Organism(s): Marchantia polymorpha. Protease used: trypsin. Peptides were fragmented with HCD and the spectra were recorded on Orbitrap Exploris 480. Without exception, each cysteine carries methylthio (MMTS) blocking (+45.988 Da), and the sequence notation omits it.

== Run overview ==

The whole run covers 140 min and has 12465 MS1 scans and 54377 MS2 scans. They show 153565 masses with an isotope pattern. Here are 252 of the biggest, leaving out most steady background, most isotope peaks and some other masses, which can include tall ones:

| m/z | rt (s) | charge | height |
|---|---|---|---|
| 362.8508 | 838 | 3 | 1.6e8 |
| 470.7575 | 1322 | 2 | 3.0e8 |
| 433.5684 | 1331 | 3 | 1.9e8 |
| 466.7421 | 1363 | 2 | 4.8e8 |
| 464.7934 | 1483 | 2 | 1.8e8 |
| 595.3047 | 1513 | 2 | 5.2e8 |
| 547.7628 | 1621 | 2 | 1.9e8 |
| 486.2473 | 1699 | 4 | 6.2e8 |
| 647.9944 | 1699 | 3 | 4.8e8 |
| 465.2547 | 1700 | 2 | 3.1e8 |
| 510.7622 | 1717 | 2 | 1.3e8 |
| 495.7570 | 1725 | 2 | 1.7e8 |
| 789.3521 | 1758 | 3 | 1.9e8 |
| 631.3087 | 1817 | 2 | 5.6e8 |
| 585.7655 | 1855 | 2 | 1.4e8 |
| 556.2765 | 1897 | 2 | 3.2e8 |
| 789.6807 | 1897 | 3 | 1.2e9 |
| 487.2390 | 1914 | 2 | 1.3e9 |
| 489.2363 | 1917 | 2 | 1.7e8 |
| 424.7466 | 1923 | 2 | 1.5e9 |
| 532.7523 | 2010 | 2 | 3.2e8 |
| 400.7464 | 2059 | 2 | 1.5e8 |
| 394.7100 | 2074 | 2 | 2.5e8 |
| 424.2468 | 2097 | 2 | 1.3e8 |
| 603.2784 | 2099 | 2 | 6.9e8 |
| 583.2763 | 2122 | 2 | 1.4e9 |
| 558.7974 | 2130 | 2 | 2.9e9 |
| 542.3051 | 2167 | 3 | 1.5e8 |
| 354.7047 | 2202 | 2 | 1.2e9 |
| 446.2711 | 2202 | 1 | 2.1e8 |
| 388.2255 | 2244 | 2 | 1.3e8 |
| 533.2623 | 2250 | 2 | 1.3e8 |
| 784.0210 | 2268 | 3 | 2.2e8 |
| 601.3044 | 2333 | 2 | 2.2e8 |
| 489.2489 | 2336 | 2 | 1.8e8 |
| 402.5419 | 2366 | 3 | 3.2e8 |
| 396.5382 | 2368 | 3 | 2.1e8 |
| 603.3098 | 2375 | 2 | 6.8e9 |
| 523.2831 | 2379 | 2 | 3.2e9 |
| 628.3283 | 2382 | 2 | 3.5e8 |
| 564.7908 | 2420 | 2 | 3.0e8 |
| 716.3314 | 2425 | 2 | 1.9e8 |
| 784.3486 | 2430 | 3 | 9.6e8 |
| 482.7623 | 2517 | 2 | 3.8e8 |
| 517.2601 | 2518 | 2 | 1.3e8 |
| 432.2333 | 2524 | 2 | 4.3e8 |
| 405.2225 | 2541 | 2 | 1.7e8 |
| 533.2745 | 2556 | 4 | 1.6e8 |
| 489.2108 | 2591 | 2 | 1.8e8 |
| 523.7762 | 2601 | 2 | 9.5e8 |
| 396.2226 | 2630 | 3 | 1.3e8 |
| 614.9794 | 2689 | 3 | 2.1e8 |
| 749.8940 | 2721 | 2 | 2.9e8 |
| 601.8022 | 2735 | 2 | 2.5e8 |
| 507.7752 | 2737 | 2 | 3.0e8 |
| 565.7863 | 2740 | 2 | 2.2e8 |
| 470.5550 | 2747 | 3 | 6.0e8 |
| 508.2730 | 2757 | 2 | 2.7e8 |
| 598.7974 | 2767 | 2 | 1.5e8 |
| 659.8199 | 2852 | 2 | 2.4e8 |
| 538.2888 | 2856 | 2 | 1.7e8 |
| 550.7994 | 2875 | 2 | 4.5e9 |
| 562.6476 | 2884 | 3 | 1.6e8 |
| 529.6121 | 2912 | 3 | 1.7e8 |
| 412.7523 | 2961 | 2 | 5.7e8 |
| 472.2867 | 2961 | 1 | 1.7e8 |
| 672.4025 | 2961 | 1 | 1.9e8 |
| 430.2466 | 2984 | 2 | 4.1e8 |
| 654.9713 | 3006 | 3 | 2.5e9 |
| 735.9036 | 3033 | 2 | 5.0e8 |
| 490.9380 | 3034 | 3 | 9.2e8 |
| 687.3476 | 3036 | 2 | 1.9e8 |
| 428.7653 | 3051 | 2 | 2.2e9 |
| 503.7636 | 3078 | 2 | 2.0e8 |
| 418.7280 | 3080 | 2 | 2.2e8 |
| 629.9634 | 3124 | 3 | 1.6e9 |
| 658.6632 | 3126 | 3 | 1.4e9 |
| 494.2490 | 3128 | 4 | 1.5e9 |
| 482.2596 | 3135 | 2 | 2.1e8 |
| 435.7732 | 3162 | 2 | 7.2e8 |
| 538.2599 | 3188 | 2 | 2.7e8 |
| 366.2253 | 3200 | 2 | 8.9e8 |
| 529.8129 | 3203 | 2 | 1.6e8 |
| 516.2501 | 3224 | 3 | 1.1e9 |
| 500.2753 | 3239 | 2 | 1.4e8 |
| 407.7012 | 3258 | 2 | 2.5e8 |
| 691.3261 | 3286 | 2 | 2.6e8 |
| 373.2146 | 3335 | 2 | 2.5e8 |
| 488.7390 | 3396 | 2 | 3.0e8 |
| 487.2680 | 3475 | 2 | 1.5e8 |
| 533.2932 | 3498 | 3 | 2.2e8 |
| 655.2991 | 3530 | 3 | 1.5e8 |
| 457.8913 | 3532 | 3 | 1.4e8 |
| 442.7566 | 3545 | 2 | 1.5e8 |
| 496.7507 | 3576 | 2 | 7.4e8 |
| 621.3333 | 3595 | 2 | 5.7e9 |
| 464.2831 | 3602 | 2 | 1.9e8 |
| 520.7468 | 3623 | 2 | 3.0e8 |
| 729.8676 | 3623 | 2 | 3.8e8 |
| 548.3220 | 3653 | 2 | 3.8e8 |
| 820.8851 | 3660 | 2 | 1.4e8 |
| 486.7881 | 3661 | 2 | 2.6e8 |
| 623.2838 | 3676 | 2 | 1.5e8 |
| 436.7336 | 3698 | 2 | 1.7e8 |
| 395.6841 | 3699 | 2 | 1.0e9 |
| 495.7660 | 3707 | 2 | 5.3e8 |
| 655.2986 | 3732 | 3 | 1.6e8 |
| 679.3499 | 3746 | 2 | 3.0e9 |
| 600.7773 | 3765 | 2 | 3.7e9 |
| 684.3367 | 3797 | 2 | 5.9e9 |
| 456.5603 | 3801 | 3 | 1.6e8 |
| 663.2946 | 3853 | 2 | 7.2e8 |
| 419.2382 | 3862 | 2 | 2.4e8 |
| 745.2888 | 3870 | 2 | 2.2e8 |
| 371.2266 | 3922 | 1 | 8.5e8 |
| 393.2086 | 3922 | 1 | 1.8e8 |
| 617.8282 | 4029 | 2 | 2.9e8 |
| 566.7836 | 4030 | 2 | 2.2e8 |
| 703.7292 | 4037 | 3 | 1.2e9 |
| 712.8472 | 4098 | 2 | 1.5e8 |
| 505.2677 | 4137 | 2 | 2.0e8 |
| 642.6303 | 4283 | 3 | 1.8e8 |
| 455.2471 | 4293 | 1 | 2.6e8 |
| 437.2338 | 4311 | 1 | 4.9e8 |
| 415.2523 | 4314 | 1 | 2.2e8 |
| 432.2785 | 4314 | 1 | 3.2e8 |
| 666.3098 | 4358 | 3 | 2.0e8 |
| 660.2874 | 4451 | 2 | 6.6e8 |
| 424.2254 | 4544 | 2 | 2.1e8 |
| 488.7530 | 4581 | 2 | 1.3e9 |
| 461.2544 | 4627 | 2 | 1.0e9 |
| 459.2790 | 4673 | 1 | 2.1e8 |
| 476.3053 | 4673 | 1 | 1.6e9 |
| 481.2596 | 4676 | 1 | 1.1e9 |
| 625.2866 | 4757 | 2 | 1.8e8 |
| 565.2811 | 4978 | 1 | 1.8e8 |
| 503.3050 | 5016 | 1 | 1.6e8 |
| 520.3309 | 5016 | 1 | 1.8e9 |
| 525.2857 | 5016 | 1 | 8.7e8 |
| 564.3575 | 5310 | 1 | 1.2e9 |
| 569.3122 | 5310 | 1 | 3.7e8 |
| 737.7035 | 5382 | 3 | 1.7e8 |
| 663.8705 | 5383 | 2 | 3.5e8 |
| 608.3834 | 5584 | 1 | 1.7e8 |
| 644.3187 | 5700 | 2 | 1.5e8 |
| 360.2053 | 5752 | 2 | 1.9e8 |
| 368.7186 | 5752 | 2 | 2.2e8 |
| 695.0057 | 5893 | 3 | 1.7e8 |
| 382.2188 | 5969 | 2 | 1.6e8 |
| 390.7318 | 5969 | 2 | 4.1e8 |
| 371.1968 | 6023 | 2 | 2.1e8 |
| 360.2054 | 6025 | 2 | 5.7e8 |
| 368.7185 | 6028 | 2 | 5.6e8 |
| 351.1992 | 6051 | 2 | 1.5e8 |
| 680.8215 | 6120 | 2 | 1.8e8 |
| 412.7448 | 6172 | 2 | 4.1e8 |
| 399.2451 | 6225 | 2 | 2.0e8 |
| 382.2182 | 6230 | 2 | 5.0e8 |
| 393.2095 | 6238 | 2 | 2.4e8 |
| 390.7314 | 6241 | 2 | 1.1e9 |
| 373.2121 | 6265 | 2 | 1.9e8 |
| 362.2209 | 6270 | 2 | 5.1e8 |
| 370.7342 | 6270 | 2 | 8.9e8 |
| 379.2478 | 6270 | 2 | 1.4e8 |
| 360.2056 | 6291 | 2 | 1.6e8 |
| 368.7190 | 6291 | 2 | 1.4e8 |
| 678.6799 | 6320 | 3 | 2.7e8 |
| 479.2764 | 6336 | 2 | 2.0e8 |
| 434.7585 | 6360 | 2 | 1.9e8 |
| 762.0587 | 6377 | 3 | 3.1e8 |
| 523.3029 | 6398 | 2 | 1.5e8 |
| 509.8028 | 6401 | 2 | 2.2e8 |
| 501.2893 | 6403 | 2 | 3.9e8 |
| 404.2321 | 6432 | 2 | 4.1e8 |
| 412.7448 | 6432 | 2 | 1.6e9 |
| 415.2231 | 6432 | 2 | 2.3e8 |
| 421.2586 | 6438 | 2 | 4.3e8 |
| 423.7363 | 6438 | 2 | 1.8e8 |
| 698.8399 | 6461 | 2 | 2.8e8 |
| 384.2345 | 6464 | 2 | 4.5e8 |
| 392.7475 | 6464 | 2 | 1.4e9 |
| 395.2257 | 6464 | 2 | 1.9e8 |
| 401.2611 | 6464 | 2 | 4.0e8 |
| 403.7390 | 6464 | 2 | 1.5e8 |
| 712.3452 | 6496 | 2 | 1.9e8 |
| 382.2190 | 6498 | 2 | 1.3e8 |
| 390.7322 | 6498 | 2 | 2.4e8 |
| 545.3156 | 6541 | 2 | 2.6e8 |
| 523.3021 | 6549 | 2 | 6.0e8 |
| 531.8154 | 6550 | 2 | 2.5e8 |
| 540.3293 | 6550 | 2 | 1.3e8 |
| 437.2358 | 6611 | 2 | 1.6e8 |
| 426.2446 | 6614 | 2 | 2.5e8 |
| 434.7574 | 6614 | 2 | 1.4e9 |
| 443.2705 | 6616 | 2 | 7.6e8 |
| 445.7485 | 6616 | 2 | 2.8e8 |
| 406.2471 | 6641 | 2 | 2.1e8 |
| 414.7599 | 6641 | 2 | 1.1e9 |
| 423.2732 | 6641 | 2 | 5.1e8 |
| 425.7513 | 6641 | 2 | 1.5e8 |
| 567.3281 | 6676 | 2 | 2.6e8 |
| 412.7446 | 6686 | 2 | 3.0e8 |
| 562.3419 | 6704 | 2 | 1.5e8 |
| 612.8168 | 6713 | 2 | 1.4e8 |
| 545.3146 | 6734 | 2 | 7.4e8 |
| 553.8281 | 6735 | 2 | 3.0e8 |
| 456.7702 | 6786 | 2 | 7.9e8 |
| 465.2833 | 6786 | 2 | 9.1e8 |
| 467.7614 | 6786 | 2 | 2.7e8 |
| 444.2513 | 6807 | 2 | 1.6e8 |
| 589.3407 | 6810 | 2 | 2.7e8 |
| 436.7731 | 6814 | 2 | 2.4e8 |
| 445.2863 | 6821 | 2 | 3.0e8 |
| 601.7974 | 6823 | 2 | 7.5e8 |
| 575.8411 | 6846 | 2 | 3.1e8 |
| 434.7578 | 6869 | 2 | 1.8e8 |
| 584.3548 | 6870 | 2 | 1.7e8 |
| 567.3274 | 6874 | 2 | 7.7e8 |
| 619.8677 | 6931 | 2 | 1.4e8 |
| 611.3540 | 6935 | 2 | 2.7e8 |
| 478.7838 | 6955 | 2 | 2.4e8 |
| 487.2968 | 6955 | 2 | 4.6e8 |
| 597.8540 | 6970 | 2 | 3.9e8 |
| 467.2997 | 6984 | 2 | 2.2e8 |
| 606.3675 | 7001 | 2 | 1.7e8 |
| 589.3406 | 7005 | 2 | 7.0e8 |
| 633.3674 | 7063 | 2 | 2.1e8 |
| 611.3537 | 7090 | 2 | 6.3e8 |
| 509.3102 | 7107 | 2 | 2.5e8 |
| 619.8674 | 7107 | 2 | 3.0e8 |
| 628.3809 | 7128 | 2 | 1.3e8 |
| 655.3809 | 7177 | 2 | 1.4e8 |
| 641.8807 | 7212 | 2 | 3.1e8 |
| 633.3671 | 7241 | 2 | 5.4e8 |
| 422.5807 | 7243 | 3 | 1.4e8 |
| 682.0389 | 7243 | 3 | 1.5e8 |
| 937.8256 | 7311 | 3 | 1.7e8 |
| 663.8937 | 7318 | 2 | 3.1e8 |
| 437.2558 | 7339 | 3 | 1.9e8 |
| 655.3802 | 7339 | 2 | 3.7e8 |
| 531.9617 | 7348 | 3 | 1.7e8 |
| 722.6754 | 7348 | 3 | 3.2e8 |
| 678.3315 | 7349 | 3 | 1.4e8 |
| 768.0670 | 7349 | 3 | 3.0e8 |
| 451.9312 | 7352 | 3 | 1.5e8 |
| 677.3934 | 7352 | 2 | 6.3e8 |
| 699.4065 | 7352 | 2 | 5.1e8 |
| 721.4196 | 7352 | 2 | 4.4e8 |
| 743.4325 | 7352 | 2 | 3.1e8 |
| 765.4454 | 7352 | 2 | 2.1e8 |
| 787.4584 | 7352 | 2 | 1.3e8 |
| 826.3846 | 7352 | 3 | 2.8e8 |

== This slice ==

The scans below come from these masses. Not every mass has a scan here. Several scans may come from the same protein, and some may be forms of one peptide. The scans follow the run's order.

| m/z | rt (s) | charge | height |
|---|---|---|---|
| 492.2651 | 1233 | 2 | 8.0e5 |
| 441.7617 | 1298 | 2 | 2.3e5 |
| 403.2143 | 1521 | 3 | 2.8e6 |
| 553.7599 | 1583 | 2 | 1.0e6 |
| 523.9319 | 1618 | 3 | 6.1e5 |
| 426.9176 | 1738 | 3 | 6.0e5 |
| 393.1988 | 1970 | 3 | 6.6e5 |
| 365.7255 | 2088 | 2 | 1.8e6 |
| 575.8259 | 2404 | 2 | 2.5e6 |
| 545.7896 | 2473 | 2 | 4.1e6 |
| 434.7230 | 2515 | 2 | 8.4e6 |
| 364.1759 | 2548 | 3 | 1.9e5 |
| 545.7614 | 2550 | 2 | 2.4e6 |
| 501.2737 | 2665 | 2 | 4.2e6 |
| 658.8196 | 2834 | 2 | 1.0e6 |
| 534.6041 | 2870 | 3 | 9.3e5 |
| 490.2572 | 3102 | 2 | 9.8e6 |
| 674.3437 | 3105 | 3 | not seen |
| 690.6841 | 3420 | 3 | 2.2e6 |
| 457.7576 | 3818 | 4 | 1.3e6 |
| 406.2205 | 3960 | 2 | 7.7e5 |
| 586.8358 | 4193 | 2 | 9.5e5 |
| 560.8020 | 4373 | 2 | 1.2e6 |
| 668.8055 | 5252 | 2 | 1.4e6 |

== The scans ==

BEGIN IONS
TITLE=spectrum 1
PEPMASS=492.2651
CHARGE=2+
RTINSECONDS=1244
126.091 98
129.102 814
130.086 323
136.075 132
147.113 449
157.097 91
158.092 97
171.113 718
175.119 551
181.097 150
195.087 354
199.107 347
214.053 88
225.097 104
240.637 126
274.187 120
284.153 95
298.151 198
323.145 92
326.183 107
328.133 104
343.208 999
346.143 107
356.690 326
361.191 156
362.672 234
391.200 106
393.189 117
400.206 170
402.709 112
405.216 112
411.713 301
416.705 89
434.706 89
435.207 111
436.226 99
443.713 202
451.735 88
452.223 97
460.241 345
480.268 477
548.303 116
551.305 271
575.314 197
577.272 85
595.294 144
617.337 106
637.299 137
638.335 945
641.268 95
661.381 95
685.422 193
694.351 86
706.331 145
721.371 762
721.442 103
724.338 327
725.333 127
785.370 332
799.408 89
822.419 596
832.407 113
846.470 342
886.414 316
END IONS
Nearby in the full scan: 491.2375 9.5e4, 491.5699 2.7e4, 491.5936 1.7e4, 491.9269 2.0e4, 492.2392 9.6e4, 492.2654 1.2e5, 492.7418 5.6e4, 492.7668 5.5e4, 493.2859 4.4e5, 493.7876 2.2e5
Rank 1: HGQLGSGSLK 99%
Fragment annotation: 129.10 = y1-H2O, 130.09 = y1-NH3, 147.11 = y1, 195.09 = b2, 323.15 = b3, 362.67 = b8++, 436.23 = b4, 548.30 = y6, 637.30 = b7, 661.38 = y7, 706.33 = b8-H2O, 724.34 = b8, 846.47 = y9

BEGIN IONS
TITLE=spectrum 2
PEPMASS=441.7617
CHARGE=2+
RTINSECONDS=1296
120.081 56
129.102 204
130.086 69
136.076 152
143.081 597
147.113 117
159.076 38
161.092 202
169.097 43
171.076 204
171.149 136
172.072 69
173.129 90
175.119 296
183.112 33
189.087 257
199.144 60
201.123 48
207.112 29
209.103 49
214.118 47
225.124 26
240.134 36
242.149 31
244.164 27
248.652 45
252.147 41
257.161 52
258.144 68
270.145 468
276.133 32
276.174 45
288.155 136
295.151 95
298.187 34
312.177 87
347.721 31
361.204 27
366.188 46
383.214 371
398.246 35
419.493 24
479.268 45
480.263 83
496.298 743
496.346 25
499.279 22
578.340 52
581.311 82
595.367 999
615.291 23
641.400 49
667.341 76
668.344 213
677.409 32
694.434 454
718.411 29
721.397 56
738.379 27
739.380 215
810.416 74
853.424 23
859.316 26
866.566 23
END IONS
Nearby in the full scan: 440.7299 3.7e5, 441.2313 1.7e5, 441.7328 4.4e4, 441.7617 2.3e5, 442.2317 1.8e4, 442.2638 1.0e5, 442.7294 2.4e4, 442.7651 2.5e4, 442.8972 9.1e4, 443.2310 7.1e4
Rank 1: STVVIAHR 99%
Fragment annotation: 161.09 = a2, 171.08 = b2-H2O, 171.15 = int VV-CO, 173.13 = int TV-CO, 175.12 = y1, 183.11 = int TV-H2O, 189.09 = b2, 199.14 = int VV, 201.12 = int TV, 209.10 = int AH, 248.65 = y4++, 270.15 = b3-H2O, 288.16 = b3, 295.15 = y2-NH3, 298.19 = y5++, 312.18 = y2, 347.72 = y6++, 366.19 = y3-NH3, 383.21 = y3, 398.25 = y7++, 479.27 = y4-NH3, 496.30 = y4, 578.34 = y5-NH3, 595.37 = y5, 677.41 = y6-NH3, 694.43 = y6

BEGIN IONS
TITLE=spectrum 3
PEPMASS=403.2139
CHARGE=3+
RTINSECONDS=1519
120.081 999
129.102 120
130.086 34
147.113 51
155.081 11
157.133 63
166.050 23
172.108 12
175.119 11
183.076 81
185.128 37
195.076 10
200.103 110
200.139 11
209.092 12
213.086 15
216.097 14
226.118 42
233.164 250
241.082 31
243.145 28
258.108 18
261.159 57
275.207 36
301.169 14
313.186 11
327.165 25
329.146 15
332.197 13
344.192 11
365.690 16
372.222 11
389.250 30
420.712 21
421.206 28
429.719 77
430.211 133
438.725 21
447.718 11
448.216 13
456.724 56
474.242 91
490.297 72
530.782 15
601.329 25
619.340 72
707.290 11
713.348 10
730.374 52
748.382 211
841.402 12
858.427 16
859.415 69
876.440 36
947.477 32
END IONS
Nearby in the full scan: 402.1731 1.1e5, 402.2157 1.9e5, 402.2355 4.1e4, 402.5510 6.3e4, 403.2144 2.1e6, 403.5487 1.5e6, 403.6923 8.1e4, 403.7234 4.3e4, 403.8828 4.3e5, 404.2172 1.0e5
Rank 1: FLAQEETNKK 99%
Fragment annotation: 120.08 = imm(F), 129.10 = y1-H2O, 130.09 = y1-NH3, 147.11 = y1, 157.13 = int LA-CO, 172.11 = int AQ-CO, 185.13 = int LA, 200.10 = int AQ, 216.10 = int TN, 233.16 = a2, 243.15 = int NK, 258.11 = int QE, 261.16 = b2, 275.21 = y2, 301.17 = y5-H2O++, 313.19 = int LAQ, 329.15 = int AQE, 332.20 = b3, 344.19 = int TNK, 365.69 = y6-H2O++, 372.22 = y3-NH3, 389.25 = y3, 429.72 = y7-H2O++, 430.21 = y7-NH3++, 438.73 = y7++, 474.24 = y8++, 490.30 = y4, 530.78 = y9++, 601.33 = y5-H2O, 619.34 = y5, 730.37 = y6-H2O, 748.38 = y6, 858.43 = y7-H2O, 859.42 = y7-NH3, 876.44 = y7, 947.48 = y8

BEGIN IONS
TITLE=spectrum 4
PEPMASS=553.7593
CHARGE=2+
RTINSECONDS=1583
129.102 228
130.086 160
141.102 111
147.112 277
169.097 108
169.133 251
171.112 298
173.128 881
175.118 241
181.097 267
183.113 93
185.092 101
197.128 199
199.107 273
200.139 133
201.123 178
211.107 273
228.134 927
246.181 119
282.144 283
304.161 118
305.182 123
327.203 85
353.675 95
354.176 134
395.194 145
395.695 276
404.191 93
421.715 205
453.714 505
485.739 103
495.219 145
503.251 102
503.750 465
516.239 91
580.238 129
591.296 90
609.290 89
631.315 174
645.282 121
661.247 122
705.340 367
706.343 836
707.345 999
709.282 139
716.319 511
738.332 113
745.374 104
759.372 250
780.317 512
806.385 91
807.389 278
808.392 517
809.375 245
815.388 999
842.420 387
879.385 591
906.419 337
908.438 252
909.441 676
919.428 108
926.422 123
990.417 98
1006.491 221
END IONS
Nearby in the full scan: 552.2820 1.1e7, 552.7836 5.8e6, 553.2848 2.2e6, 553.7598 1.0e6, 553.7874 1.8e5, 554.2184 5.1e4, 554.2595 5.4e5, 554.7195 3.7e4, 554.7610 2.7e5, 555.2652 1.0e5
Rank 1: VQVAEM(+15.99)EER 99%
Fragment annotation: 175.12 = y1, 200.14 = a2, 211.11 = b2-NH3, 228.13 = b2, 304.16 = y2, 327.20 = b3, 495.22 = y8-H2O++, 516.24 = y4-CH4SO, 580.24 = y4, 645.28 = y5-CH4SO, 709.28 = y5, 716.32 = y6-CH4SO, 780.32 = y6, 815.39 = y7-CH4SO, 879.39 = y7, 990.42 = y8-NH3

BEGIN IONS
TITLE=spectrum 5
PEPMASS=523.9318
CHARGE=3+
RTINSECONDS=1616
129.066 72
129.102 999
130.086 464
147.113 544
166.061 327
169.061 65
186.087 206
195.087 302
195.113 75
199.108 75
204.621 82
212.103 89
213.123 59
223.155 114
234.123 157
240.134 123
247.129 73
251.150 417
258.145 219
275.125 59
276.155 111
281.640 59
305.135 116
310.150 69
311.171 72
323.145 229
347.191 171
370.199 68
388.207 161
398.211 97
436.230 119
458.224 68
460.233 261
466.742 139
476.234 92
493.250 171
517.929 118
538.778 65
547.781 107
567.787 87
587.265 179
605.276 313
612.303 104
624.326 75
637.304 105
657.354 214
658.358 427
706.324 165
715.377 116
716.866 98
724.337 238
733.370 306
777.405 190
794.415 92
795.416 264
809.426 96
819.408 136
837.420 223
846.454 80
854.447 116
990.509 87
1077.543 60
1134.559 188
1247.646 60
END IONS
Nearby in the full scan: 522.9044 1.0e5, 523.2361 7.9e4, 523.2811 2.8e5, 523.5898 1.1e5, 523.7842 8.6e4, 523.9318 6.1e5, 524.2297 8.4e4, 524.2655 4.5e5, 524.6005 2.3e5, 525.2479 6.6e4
Against scan 1, the neutral mass is about 586.26 Da heavier. Recurring here: that scan's b2, b3, b4, b7, b8 and y1. Moved by the same mass: that scan's y6 to 1134.56 (y11 here), y7 to 1247.65 (y12 here).
Rank 1: HGQLGSGSLKEEAEK 99%
Fragment annotation: 129.10 = y1-H2O, 130.09 = y1-NH3, 147.11 = y1, 186.09 = int GQ, 195.09 = b2, 247.13 = b5++, 258.15 = y2-H2O, 276.16 = y2, 281.64 = b6-H2O++, 305.14 = b3-H2O, 310.15 = b7-H2O++, 323.15 = b3, 347.19 = y3, 436.23 = b4, 458.22 = y4-H2O, 476.23 = y4, 493.25 = b5, 517.93 = precursor-H2O+++, 538.78 = b11-H2O++, 547.78 = b11++, 567.79 = y11++, 587.27 = y5-H2O, 605.28 = y5, 612.30 = b12++, 624.33 = y12++, 637.30 = b7, 706.32 = b8-H2O, 716.87 = y14++, 724.34 = b8, 733.37 = y6, 809.43 = a9, 819.41 = b9-H2O, 837.42 = b9, 846.45 = y7, 990.51 = y9, 1077.54 = y10, 1134.56 = y11, 1247.65 = y12

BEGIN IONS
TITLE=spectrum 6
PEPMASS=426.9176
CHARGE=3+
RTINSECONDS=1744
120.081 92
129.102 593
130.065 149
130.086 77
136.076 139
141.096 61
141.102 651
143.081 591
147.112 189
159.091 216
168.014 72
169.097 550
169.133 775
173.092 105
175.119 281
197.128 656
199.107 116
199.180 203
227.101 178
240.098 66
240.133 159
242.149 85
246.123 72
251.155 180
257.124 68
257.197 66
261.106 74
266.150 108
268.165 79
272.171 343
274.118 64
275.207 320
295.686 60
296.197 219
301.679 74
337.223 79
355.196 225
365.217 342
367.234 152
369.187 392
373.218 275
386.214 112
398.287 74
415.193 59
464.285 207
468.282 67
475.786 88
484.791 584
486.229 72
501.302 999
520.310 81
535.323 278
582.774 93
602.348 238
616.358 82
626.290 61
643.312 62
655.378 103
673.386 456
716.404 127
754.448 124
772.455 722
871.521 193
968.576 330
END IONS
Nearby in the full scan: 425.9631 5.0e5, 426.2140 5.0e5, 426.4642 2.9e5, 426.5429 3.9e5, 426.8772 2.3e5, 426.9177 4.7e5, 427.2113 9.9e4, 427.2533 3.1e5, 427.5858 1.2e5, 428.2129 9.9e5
Rank 1: AAPAPVVATPEKK 99%
Fragment annotation: 129.10 = y1-H2O, 130.09 = y1-NH3, 143.08 = b2, 147.11 = y1, 240.13 = b3, 242.15 = y4-H2O++, 251.16 = y4++, 257.20 = y2-H2O, 266.15 = int PAP, 268.17 = int APV, 275.21 = y2, 296.20 = int PVV, 301.68 = y5++, 355.20 = int PEK, 365.22 = int PAPV, 367.23 = int APVV, 464.29 = int PAPVV, 468.28 = int PVVAT, 475.79 = y9-H2O++, 484.79 = y9++, 501.30 = y4, 520.31 = y10++, 535.32 = int PAPVVA, 602.35 = y5, 655.38 = y6-H2O, 673.39 = y6, 754.45 = y7-H2O, 772.46 = y7, 871.52 = y8, 968.58 = y9

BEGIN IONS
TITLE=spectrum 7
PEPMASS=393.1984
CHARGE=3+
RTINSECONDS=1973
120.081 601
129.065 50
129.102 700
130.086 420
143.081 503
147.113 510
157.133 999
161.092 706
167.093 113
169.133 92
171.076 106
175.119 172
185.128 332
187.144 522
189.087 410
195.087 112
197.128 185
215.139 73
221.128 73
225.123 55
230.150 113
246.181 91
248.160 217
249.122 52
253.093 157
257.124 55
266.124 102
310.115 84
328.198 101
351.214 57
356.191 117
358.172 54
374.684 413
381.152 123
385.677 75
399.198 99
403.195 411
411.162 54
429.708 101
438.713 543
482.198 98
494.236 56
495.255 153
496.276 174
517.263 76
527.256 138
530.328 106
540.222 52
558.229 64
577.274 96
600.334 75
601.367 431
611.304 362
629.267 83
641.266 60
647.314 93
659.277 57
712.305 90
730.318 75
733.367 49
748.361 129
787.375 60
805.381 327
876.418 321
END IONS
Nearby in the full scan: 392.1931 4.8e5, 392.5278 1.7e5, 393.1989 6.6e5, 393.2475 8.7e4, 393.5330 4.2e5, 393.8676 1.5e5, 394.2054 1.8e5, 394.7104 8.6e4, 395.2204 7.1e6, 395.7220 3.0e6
Rank 1: STLAGHDTFTK 75%; alternatively another sequence or form 25%
Fragment annotation: 120.08 = imm(F), 129.07 = int AG, 129.10 = y1-H2O, 130.09 = y1-NH3, 147.11 = y1, 157.13 = int LA-CO, 161.09 = a2, 167.09 = int GH-CO, 171.08 = b2-H2O, 185.13 = int LA, 187.14 = int TL-CO, 189.09 = b2, 195.09 = int GH, 197.13 = int TL-H2O, 215.14 = int TL, 221.13 = int TF-CO, 230.15 = y2-H2O, 248.16 = y2, 249.12 = int TF, 253.09 = int HD, 266.12 = int AGH, 310.12 = int GHD, 374.68 = y6++, 381.15 = int AGHD, 403.20 = y7++, 411.16 = int GHDT, 429.71 = y8-H2O++, 438.71 = y8++, 495.26 = y9++, 496.28 = y4, 611.30 = y5, 748.36 = y6, 787.38 = y7-H2O, 805.38 = y7, 876.42 = y8

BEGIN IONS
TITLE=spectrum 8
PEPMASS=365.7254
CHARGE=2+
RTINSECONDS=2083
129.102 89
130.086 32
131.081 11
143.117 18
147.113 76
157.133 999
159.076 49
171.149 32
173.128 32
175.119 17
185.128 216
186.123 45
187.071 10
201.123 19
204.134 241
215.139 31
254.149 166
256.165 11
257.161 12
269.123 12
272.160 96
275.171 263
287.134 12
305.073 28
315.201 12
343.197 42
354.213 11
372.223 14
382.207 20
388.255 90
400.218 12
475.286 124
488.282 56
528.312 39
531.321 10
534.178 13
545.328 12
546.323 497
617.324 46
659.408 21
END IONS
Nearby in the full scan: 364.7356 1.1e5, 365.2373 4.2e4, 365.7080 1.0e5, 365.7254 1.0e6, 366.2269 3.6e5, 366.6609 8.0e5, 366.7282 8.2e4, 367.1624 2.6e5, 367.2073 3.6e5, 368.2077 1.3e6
Rank 1: AIASLAGK 99%
Fragment annotation: 129.10 = y1-H2O, 130.09 = y1-NH3, 131.08 = int AS-CO, 147.11 = y1, 157.13 = a2, 159.08 = int AS, 173.13 = int SL-CO, 185.13 = b2, 186.12 = y2-H2O, 201.12 = int SL, 204.13 = y2, 254.15 = int IAS-H2O, 256.17 = b3, 257.16 = y3-H2O, 272.16 = int IAS, 275.17 = y3, 315.20 = a4, 343.20 = b4, 388.26 = y4, 475.29 = y5, 528.31 = y6-H2O, 546.32 = y6, 659.41 = y7

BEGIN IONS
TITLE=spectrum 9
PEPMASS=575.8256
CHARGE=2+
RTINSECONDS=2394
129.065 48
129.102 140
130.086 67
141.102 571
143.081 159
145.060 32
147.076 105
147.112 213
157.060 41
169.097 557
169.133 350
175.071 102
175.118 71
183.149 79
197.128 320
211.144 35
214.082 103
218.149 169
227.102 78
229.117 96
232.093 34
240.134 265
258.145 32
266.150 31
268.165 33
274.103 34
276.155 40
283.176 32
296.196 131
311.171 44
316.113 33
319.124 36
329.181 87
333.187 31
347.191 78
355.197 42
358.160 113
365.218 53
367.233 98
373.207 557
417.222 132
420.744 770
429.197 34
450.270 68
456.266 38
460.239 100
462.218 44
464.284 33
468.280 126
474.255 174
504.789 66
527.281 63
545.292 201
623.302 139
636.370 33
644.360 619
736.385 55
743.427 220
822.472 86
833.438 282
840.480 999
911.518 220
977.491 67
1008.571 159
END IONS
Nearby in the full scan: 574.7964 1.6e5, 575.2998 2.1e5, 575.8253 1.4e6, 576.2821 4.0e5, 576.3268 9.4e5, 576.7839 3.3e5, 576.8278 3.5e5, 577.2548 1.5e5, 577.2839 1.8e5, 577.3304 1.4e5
Compared with scan 6, this peptide measures about 128.09 Da lighter. Shared peaks include scan 6's b2, b3 and y1. Moved by the same mass: scan 6's y4 to 373.21 (y3 here), y5 to 474.26 (y4 here), y6 to 545.29 (y5 here), y7 to 644.36 (y6 here), y8 to 743.43 (y7 here).
Rank 1: AAPAPVVATPEK 99%
Fragment annotation: 129.10 = y1-H2O, 130.09 = y1-NH3, 141.10 = int AP-CO, 143.08 = b2, 147.11 = y1, 169.10 = int AP, 169.13 = int PV-CO, 197.13 = int PV, 227.10 = int PE, 240.13 = b3, 258.15 = y2-H2O, 266.15 = int PAP, 268.17 = int APV, 276.16 = y2, 283.18 = a4, 296.20 = int PVV, 311.17 = b4, 355.20 = y3-H2O, 365.22 = int PAPV, 367.23 = int APVV, 373.21 = y3, 420.74 = y8++, 456.27 = y9++, 464.28 = int PAPVV, 468.28 = int PVVAT, 474.26 = y4, 504.79 = y10++, 527.28 = y5-H2O, 545.29 = y5, 644.36 = y6, 743.43 = y7, 822.47 = y8-H2O, 840.48 = y8, 911.52 = y9, 1008.57 = y10

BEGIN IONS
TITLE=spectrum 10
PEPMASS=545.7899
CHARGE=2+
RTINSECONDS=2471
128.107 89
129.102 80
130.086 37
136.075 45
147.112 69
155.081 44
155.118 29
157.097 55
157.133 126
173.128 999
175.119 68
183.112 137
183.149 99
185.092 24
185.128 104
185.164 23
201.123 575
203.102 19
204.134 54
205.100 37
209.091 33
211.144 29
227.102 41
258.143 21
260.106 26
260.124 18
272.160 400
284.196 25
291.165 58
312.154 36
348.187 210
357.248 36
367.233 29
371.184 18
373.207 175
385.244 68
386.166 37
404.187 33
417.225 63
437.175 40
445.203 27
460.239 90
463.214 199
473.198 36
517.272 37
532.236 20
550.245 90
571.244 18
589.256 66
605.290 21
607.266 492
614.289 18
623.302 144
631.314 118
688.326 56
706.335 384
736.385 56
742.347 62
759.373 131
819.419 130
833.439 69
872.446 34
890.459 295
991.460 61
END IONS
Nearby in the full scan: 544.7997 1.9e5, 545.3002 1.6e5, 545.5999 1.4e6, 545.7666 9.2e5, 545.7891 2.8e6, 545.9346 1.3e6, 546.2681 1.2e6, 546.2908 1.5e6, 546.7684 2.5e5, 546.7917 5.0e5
Rank 1: TVALVGSN(+0.98)GSGK 99%
Fragment annotation: 129.10 = y1-H2O, 130.09 = y1-NH3, 147.11 = y1, 157.10 = int VG, 157.13 = int AL-CO, 173.13 = a2, 183.11 = b2-H2O, 185.13 = int AL, 201.12 = b2, 204.13 = y2, 272.16 = b3, 284.20 = int VAL, 291.17 = y3, 348.19 = y4, 357.25 = a4, 367.23 = b4-H2O, 385.24 = b4, 445.20 = y5-H2O, 463.21 = y5, 532.24 = y6-H2O, 550.25 = y6, 589.26 = y7-H2O, 607.27 = y7, 688.33 = y8-H2O, 706.34 = y8, 819.42 = y9, 872.45 = y10-H2O, 890.46 = y10

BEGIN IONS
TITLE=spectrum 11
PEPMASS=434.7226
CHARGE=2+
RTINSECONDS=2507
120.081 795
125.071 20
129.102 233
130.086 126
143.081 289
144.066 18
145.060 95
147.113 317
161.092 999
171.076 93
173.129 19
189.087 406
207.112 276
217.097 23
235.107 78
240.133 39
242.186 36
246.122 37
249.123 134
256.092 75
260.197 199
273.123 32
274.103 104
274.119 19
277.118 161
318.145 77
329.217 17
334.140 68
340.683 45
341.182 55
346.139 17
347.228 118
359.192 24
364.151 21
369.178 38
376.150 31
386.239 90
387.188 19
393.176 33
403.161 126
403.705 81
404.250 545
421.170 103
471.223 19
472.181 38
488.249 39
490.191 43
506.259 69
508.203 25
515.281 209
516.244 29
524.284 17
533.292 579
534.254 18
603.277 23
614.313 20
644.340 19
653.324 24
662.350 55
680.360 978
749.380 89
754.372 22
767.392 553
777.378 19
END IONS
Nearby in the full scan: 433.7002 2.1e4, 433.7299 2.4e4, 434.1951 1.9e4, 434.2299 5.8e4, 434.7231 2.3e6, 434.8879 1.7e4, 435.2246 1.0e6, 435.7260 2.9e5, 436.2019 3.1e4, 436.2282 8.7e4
Rank 1: TSFEGSLK 99%
Fragment annotation: 120.08 = imm(F), 129.10 = y1-H2O, 130.09 = y1-NH3, 145.06 = int GS, 147.11 = y1, 161.09 = a2, 171.08 = b2-H2O, 189.09 = b2, 207.11 = int SF-CO, 217.10 = int SF-H2O, 235.11 = int SF, 242.19 = y2-H2O, 249.12 = int FE-CO, 256.09 = int EGS-H2O, 260.20 = y2, 274.10 = int EGS, 277.12 = int FE, 318.15 = b3-H2O, 329.22 = y3-H2O, 334.14 = int FEG, 340.68 = y6++, 346.14 = int SFE-H2O, 347.23 = y3, 364.15 = int SFE, 386.24 = y4-H2O, 387.19 = int EGSL, 404.25 = y4, 421.17 = int SFEG, 515.28 = y5-H2O, 533.29 = y5, 662.35 = y6-H2O, 680.36 = y6, 749.38 = y7-H2O, 767.39 = y7

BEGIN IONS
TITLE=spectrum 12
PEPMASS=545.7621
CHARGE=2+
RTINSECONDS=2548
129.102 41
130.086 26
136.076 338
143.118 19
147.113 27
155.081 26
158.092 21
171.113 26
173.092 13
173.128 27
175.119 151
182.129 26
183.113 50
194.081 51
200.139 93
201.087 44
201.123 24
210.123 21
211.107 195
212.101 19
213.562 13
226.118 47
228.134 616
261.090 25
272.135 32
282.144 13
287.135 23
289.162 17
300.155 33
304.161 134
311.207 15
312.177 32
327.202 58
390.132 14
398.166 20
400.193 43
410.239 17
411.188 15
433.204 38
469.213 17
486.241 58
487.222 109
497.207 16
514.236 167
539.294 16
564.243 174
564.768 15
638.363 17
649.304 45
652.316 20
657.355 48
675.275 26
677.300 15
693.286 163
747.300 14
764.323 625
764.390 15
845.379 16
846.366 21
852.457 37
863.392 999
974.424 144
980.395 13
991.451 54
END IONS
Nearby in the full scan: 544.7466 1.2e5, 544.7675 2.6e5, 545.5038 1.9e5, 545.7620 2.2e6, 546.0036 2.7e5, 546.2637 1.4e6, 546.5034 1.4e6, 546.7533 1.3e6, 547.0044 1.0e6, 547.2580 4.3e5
Relative to scan 4, this peptide measures about 15.99 Da lighter. Recurring here: scan 4's b2, b3, y1 and y2. Shifted by that mass: scan 4's y4 to 564.24, y5 to 693.29, y6 to 764.32, y7 to 863.39.
Rank 1: VQVAEMEER 99%
Fragment annotation: 143.12 = int VA-CO, 158.09 = y1-NH3, 171.11 = int VA, 173.09 = int AE-CO, 175.12 = y1, 200.14 = a2, 201.09 = int AE, 210.12 = b2-H2O, 211.11 = b2-NH3, 228.13 = b2, 261.09 = int EM, 282.14 = int VAE-H2O, 287.14 = y2-NH3, 300.16 = int VAE, 304.16 = y2, 327.20 = b3, 390.13 = int EME, 433.20 = y3, 487.22 = y8-H2O++, 564.24 = y4, 675.28 = y5-H2O, 693.29 = y5, 747.30 = y6-NH3, 764.32 = y6, 845.38 = y7-H2O, 846.37 = y7-NH3, 863.39 = y7, 974.42 = y8-NH3, 991.45 = y8

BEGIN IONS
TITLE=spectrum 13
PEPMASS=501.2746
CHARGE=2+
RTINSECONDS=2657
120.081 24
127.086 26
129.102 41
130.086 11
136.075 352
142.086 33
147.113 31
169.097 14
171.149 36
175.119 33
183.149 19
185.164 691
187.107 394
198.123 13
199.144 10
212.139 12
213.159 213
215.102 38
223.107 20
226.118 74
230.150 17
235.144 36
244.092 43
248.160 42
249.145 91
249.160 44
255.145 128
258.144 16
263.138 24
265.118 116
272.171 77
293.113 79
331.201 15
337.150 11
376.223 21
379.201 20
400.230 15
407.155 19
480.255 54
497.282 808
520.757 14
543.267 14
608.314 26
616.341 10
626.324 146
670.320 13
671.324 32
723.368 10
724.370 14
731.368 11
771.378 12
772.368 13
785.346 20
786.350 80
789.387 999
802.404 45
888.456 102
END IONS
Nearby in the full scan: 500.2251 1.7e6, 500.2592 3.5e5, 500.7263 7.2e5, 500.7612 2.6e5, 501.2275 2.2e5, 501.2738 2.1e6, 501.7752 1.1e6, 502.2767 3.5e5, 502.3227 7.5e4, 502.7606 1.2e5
Rank 1: LVYEPQPR 99%
Fragment annotation: 136.08 = imm(Y), 175.12 = y1, 185.16 = a2, 198.12 = int PQ-CO, 213.16 = b2, 226.12 = int PQ, 235.14 = int VY-CO, 249.15 = y4++, 255.15 = y2-NH3, 263.14 = int VY, 265.12 = int YE-CO, 272.17 = y2, 293.11 = int YE, 376.22 = b3, 400.23 = y3, 480.26 = y4-NH3, 497.28 = y4, 608.31 = y5-H2O, 626.32 = y5, 771.38 = y6-H2O, 772.37 = y6-NH3, 789.39 = y6, 888.46 = y7

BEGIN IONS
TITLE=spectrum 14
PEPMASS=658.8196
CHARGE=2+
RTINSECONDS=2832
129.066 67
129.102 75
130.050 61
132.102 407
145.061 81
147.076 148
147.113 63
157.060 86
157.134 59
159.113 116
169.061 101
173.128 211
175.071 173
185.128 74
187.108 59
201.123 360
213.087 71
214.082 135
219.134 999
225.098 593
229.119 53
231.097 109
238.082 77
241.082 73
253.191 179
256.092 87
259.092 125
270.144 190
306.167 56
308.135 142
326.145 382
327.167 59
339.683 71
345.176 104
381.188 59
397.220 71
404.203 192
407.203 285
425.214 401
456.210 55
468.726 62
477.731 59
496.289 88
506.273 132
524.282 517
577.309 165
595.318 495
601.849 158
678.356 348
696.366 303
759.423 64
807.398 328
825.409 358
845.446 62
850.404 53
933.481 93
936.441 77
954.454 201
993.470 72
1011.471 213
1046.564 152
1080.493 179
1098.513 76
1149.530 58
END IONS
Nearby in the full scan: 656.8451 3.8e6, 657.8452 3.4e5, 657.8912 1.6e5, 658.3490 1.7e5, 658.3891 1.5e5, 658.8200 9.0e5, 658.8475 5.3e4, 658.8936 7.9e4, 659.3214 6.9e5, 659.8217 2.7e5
Rank 1: SHTVVATEEGSSL 99%
Fragment annotation: 132.10 = y1, 145.06 = int GS, 147.08 = int SS-CO, 157.06 = int SS-H2O, 175.07 = int SS, 201.12 = y2-H2O, 213.09 = int TE-H2O, 219.13 = y2, 225.10 = b2, 231.10 = int TE, 241.08 = int EE-H2O, 259.09 = int EE, 306.17 = y3, 308.14 = b3-H2O, 326.15 = b3, 339.68 = b7-H2O++, 345.18 = y4-H2O, 397.22 = a4, 404.20 = b8-H2O++, 407.20 = b4-H2O, 425.21 = b4, 468.73 = b9-H2O++, 477.73 = b9++, 496.29 = a5, 506.27 = b5-H2O, 524.28 = b5, 577.31 = b6-H2O, 595.32 = b6, 678.36 = b7-H2O, 696.37 = b7, 807.40 = b8-H2O, 825.41 = b8, 936.44 = b9-H2O, 954.45 = b9, 993.47 = b10-H2O, 1011.47 = b10, 1080.49 = b11-H2O, 1098.51 = b11

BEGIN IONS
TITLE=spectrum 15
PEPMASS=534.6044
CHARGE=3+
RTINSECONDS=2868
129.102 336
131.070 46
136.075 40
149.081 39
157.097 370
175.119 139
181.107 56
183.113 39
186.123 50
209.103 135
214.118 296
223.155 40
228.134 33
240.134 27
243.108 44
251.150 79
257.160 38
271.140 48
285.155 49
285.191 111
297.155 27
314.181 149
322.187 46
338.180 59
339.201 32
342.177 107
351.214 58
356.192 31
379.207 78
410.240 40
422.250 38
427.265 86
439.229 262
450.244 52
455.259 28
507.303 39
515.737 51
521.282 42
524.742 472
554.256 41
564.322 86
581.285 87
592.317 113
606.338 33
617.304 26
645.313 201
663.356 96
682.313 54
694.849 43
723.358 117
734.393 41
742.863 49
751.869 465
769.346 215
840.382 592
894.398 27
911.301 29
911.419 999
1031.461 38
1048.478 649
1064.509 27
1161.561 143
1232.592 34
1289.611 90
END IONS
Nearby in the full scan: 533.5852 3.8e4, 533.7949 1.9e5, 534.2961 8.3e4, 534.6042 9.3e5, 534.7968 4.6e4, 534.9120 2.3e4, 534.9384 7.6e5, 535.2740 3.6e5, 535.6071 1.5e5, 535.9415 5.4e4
Rank 1: VGGVGALHAASQDTYR 99%
Fragment annotation: 129.10 = a2, 136.08 = imm(Y), 157.10 = b2, 175.12 = y1, 181.11 = int HA-CO, 186.12 = a3, 209.10 = int HA, 214.12 = b3, 223.16 = int LH-CO, 228.13 = int VGA, 251.15 = int LH, 271.14 = int GGVG, 285.16 = int GVGA, 322.19 = int ALH, 338.18 = y2, 379.21 = int GALH, 439.23 = y3, 515.74 = y9-H2O++, 524.74 = y9++, 554.26 = y4, 581.29 = y10++, 645.31 = y12++, 682.31 = y5, 694.85 = y13++, 723.36 = y14++, 742.86 = y15-H2O++, 751.87 = y15++, 769.35 = y6, 840.38 = y7, 894.40 = y8-NH3, 911.42 = y8, 1031.46 = y9-NH3, 1048.48 = y9, 1161.56 = y10, 1232.59 = y11, 1289.61 = y12

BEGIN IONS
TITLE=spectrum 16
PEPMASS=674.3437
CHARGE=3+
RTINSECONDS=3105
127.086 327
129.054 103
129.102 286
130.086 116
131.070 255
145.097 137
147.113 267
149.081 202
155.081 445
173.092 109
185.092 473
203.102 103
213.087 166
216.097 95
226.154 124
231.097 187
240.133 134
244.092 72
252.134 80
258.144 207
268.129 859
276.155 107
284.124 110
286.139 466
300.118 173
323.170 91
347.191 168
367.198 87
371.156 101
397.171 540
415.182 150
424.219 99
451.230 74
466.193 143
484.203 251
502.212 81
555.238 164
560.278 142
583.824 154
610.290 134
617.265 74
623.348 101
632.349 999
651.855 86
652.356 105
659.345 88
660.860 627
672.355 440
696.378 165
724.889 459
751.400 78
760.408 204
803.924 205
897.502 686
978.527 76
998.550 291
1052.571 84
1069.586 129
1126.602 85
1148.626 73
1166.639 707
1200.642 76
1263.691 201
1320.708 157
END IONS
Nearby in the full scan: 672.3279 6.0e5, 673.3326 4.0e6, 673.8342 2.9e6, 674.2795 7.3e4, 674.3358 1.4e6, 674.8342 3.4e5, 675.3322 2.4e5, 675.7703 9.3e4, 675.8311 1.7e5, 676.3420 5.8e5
Rank 1: (+42.01)-AATESAGAGPPATPKPVEAEK 99%
Fragment annotation: 127.09 = int GP-CO, 129.10 = y1-H2O, 130.09 = y1-NH3, 145.10 = int AT-CO, 147.11 = y1, 155.08 = int GP, 173.09 = int AT, 185.09 = b2, 203.10 = int TE-CO, 213.09 = int TE-H2O, 216.10 = int SAG, 226.15 = int PK, 231.10 = int TE, 252.13 = int GPP, 258.14 = a3, 268.13 = b3-H2O, 276.16 = y2, 286.14 = b3, 323.17 = int AGPP, 347.19 = y3, 367.20 = int PPAT, 397.17 = b4-H2O, 415.18 = b4, 484.20 = b5-H2O, 502.21 = b5, 555.24 = b6-H2O, 583.82 = y11++, 623.35 = y12-H2O++, 632.35 = y12++, 651.86 = y13-H2O++, 652.36 = y13-H2O++ iso1, 660.86 = y13++, 672.36 = y6, 696.38 = y14++, 724.89 = y15++, 751.40 = y16-H2O++, 760.41 = y16++, 803.92 = y17++, 897.50 = y8, 998.55 = y9, 1069.59 = y10, 1148.63 = y11-H2O, 1166.64 = y11, 1263.69 = y12, 1320.71 = y13

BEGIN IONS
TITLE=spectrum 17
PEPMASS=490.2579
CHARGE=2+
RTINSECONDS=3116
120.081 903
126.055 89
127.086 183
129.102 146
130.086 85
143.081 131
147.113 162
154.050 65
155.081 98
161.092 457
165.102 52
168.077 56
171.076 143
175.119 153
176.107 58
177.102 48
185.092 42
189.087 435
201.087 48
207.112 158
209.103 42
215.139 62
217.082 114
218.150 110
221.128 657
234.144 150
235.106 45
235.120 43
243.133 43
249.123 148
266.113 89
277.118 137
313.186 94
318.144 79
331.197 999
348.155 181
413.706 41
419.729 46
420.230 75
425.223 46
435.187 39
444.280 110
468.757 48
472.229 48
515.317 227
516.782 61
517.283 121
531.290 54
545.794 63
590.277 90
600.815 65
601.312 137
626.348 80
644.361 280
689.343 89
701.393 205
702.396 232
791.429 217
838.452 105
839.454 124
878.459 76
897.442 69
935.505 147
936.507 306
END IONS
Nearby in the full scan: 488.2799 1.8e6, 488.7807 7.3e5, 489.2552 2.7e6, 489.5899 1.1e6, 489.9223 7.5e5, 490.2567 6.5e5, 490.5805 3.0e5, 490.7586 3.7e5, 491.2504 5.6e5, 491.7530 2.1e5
Rank 1: TSFEALPSK 99%
Fragment annotation: 120.08 = imm(F), 129.10 = y1-H2O, 130.09 = y1-NH3, 147.11 = y1, 161.09 = a2, 171.08 = b2-H2O, 185.09 = int PS, 189.09 = b2, 201.09 = int EA, 207.11 = int SF-CO, 234.14 = y2, 235.11 = int SF, 277.12 = int FE, 313.19 = y3-H2O, 318.14 = b3-H2O, 331.20 = y3, 348.16 = int FEA, 435.19 = int SFEA, 444.28 = y4, 515.32 = y5, 626.35 = y6-H2O, 644.36 = y6, 791.43 = y7, 878.46 = y8
Probably mixed in: TFQGPPHGIQVER, 3+, precursor 489.26. Ions: 175.12 = y1, 249.12 = b2, 531.29 = y4, 701.39 = y6, 838.45 = y7, 935.51 = y8

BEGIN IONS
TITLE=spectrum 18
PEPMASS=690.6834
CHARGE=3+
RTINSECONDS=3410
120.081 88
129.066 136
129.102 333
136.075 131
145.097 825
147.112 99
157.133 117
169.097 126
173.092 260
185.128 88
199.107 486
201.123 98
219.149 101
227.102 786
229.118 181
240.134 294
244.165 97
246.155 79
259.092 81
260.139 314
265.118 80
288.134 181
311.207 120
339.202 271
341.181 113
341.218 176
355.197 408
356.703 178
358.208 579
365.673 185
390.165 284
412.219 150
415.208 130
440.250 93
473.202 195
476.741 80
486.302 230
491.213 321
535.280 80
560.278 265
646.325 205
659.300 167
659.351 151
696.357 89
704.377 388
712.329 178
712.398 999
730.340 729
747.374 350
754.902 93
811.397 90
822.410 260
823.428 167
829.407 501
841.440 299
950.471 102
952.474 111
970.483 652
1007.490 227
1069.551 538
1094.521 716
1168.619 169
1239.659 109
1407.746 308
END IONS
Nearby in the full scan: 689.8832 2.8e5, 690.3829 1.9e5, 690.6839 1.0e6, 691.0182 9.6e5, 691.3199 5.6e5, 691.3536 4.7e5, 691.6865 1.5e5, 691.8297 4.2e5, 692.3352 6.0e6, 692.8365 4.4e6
Rank 1: TAPEYTPAAVVEEPEKPNK 99%
Fragment annotation: 129.10 = y1-H2O, 136.08 = imm(Y), 145.10 = a2, 147.11 = y1, 173.09 = b2, 240.13 = int PAA, 339.20 = int PAAV, 341.18 = y3-NH3, 341.22 = int AAVV, 355.20 = int PEK, 356.70 = y6++, 358.21 = y3, 390.17 = int PEY, 412.22 = y7-H2O++, 476.74 = y8-H2O++, 486.30 = y4, 491.21 = int PEYT, 535.28 = y9++, 659.30 = int PEYTPA, 704.38 = y13++, 712.40 = y6, 754.90 = y14++, 823.43 = y7-H2O, 841.44 = y7, 952.47 = y8-H2O, 970.48 = y8, 1069.55 = y9, 1168.62 = y10, 1239.66 = y11, 1407.75 = y13

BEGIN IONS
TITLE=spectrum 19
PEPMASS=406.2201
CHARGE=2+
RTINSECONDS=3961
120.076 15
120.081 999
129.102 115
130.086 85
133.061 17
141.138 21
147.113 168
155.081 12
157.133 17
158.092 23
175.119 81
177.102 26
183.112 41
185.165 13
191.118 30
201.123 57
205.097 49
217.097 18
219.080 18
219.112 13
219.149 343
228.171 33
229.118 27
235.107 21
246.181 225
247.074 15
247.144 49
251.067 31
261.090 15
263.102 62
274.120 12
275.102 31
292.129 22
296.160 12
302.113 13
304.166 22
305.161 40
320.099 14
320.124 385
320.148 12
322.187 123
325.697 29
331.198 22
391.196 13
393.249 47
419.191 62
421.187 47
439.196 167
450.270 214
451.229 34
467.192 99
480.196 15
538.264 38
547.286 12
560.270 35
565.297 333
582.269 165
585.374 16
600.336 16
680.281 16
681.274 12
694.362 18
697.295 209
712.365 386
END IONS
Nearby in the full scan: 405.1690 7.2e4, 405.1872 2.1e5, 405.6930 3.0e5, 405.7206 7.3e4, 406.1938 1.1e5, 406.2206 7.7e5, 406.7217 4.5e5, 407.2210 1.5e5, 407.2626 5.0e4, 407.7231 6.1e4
Rank 1: VFDGFVK 99%
Fragment annotation: 120.08 = imm(F), 129.10 = y1-H2O, 130.09 = y1-NH3, 147.11 = y1, 177.10 = int GF-CO, 205.10 = int GF, 219.15 = a2, 228.17 = y2-H2O, 235.11 = int FD-CO, 246.18 = y2, 247.14 = b2, 263.10 = int FD, 304.17 = int GFV, 320.12 = int FDG, 391.20 = a4, 393.25 = y3, 419.19 = b4, 450.27 = y4, 467.19 = int FDGF, 547.29 = y5-H2O, 565.30 = y5, 712.37 = y6

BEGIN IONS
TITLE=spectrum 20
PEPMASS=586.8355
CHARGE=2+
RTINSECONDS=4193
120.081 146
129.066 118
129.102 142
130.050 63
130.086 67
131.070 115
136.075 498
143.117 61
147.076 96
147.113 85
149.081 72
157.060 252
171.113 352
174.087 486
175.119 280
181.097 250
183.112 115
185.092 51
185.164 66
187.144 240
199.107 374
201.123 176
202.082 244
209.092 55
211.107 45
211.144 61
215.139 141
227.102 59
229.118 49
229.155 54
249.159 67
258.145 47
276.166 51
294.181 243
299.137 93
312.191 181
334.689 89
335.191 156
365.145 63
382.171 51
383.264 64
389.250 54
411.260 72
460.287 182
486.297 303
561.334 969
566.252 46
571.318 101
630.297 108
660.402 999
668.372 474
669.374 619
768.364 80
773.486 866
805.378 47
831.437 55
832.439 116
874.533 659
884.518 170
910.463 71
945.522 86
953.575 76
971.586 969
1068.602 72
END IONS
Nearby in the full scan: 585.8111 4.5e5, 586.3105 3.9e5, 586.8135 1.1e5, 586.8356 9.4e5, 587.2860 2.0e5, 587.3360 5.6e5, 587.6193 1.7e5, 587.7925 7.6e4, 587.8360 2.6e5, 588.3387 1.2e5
Rank 1: NSPTLVTALTR 99%
Fragment annotation: 171.11 = int PT-CO, 174.09 = a2, 175.12 = y1, 181.10 = int PT-H2O, 183.11 = int VT-H2O, 185.09 = int SP, 187.14 = int TL-CO, 199.11 = int PT, 201.12 = int VT, 202.08 = b2, 215.14 = int TL, 276.17 = y2, 294.18 = int PTL-H2O, 299.14 = b3, 312.19 = int PTL, 382.17 = b4-H2O, 389.25 = y3, 411.26 = int PTLV, 460.29 = y4, 486.30 = y9++, 561.33 = y5, 660.40 = y6, 773.49 = y7, 874.53 = y8, 953.58 = y9-H2O, 971.59 = y9

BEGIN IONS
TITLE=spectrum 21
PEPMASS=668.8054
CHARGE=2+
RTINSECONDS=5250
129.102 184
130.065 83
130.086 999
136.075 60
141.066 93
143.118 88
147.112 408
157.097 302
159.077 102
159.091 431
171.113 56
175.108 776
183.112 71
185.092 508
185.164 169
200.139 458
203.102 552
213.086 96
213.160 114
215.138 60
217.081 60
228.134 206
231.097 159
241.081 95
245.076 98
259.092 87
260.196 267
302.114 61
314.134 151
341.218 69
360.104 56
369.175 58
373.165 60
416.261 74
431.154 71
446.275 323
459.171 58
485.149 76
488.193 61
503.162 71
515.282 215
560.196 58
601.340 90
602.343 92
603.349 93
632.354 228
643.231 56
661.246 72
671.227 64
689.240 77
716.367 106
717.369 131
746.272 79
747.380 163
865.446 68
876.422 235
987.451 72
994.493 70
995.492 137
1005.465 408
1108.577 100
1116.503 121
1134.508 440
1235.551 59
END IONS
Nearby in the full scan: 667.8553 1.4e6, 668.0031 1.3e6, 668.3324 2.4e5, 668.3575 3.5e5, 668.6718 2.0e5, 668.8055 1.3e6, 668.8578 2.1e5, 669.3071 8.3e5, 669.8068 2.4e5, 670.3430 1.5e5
Rank 1: TTEEEDWWLK 99%
Fragment annotation: 129.10 = y1-H2O, 130.09 = y1-NH3, 147.11 = y1, 159.09 = imm(W), 175.11 = a2, 185.09 = b2-H2O, 203.10 = b2, 213.09 = int TE-H2O, 217.08 = int ED-CO, 231.10 = int TE, 241.08 = int EE-H2O, 245.08 = int ED, 259.09 = int EE, 260.20 = y2, 302.11 = int DW, 314.13 = b3-H2O, 373.17 = int WW, 431.15 = int EDW, 446.28 = y3, 488.19 = int DWW, 503.16 = int EEED, 560.20 = int EEDW, 632.35 = y4, 747.38 = y5, 876.42 = y6, 987.45 = y7-H2O, 1005.47 = y7, 1116.50 = y8-H2O, 1134.51 = y8, 1235.55 = y9

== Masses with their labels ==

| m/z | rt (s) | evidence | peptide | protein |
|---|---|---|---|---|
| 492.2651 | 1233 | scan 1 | HGQLGSGSLK | RCC1-like domain-containing protein (A0AAF6BUP5) |
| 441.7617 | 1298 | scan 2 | STVVIAHR | ABC transporter B family member 20 (A0A176W0R0) |
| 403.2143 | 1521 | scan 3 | FLAQEETNKK | Uncharacterized protein (A0A176WSZ5) |
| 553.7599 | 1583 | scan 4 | VQVAEM(+15.99)EER | Uncharacterized protein (A0A176VFI2) |
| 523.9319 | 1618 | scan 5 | HGQLGSGSLKEEAEK | RCC1-like domain-containing protein (A0AAF6BUP5) |
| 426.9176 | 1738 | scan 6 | AAPAPVVATPEKK | RCC1-like domain-containing protein (A0AAF6BUP5) |
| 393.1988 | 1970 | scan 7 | STLAGHDTFTK (uncertain) | - |
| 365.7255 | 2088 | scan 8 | AIASLAGK | RCC1-like domain-containing protein (A0AAF6BUP5) |
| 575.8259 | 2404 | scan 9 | AAPAPVVATPEK | RCC1-like domain-containing protein (A0AAF6BUP5) |
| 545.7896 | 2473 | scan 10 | TVALVGSN(+0.98)GSGK | ABC transporter B family member 20 (A0A176W0R0) |
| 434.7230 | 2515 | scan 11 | TSFEGSLK | ABC transporter B family member 20 (A0A176W0R0) |
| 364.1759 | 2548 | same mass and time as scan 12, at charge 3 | VQVAEMEER | Uncharacterized protein (A0A176VFI2) |
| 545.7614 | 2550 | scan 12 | VQVAEMEER | Uncharacterized protein (A0A176VFI2) |
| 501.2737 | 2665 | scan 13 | LVYEPQPR | RCC1-like domain-containing protein (A0AAF6BUP5) |
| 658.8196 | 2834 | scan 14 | SHTVVATEEGSSL | RCC1-like domain-containing protein (A0AAF6BUP5) |
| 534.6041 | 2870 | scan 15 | VGGVGALHAASQDTYR | Uncharacterized protein (A0A176WSZ5) |
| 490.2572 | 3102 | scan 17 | TSFEALPSK | ABC transporter B family member 20 (A0A176W0R0) |
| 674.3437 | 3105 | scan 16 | (+42.01)-AATESAGAGPPATPKPVEAEK | RCC1-like domain-containing protein (A0AAF6BUP5) |
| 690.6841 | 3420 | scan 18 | TAPEYTPAAVVEEPEKPNK | RCC1-like domain-containing protein (A0AAF6BUP5) |
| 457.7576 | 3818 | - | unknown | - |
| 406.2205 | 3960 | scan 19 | VFDGFVK | Uncharacterized protein (A0A176WSZ5) |
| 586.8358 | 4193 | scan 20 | NSPTLVTALTR | RCC1-like domain-containing protein (A0AAF6BUP5) |
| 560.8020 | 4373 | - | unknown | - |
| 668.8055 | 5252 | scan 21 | TTEEEDWWLK | RCC1-like domain-containing protein (A0AAF6BUP5) |

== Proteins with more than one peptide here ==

- Scans 1, 5, 6, 8, 9, 13, 14, 16, 18, 20 and 21: 11 peptides of RCC1-like domain-containing protein (Mp_7g00330, A0AAF6BUP5). These scans cover residues 2-22, 127-137, 148-160, 167-181, 240-247, 250-257, 442-451, 458-476 and 494-506 of its 630 residues.
- Scans 2, 10, 11 and 17: 4 peptides of ABC transporter B family member 20 (AXG93_4542s1500, A0A176W0R0). These scans cover residues 439-450, 597-604 and 770-786 of its 1451 residues.
- Scans 3, 15 and 19: 3 peptides of Uncharacterized protein (AXG93_2587s1170, A0A176WSZ5). These scans cover residues 29-61 of its 147 residues.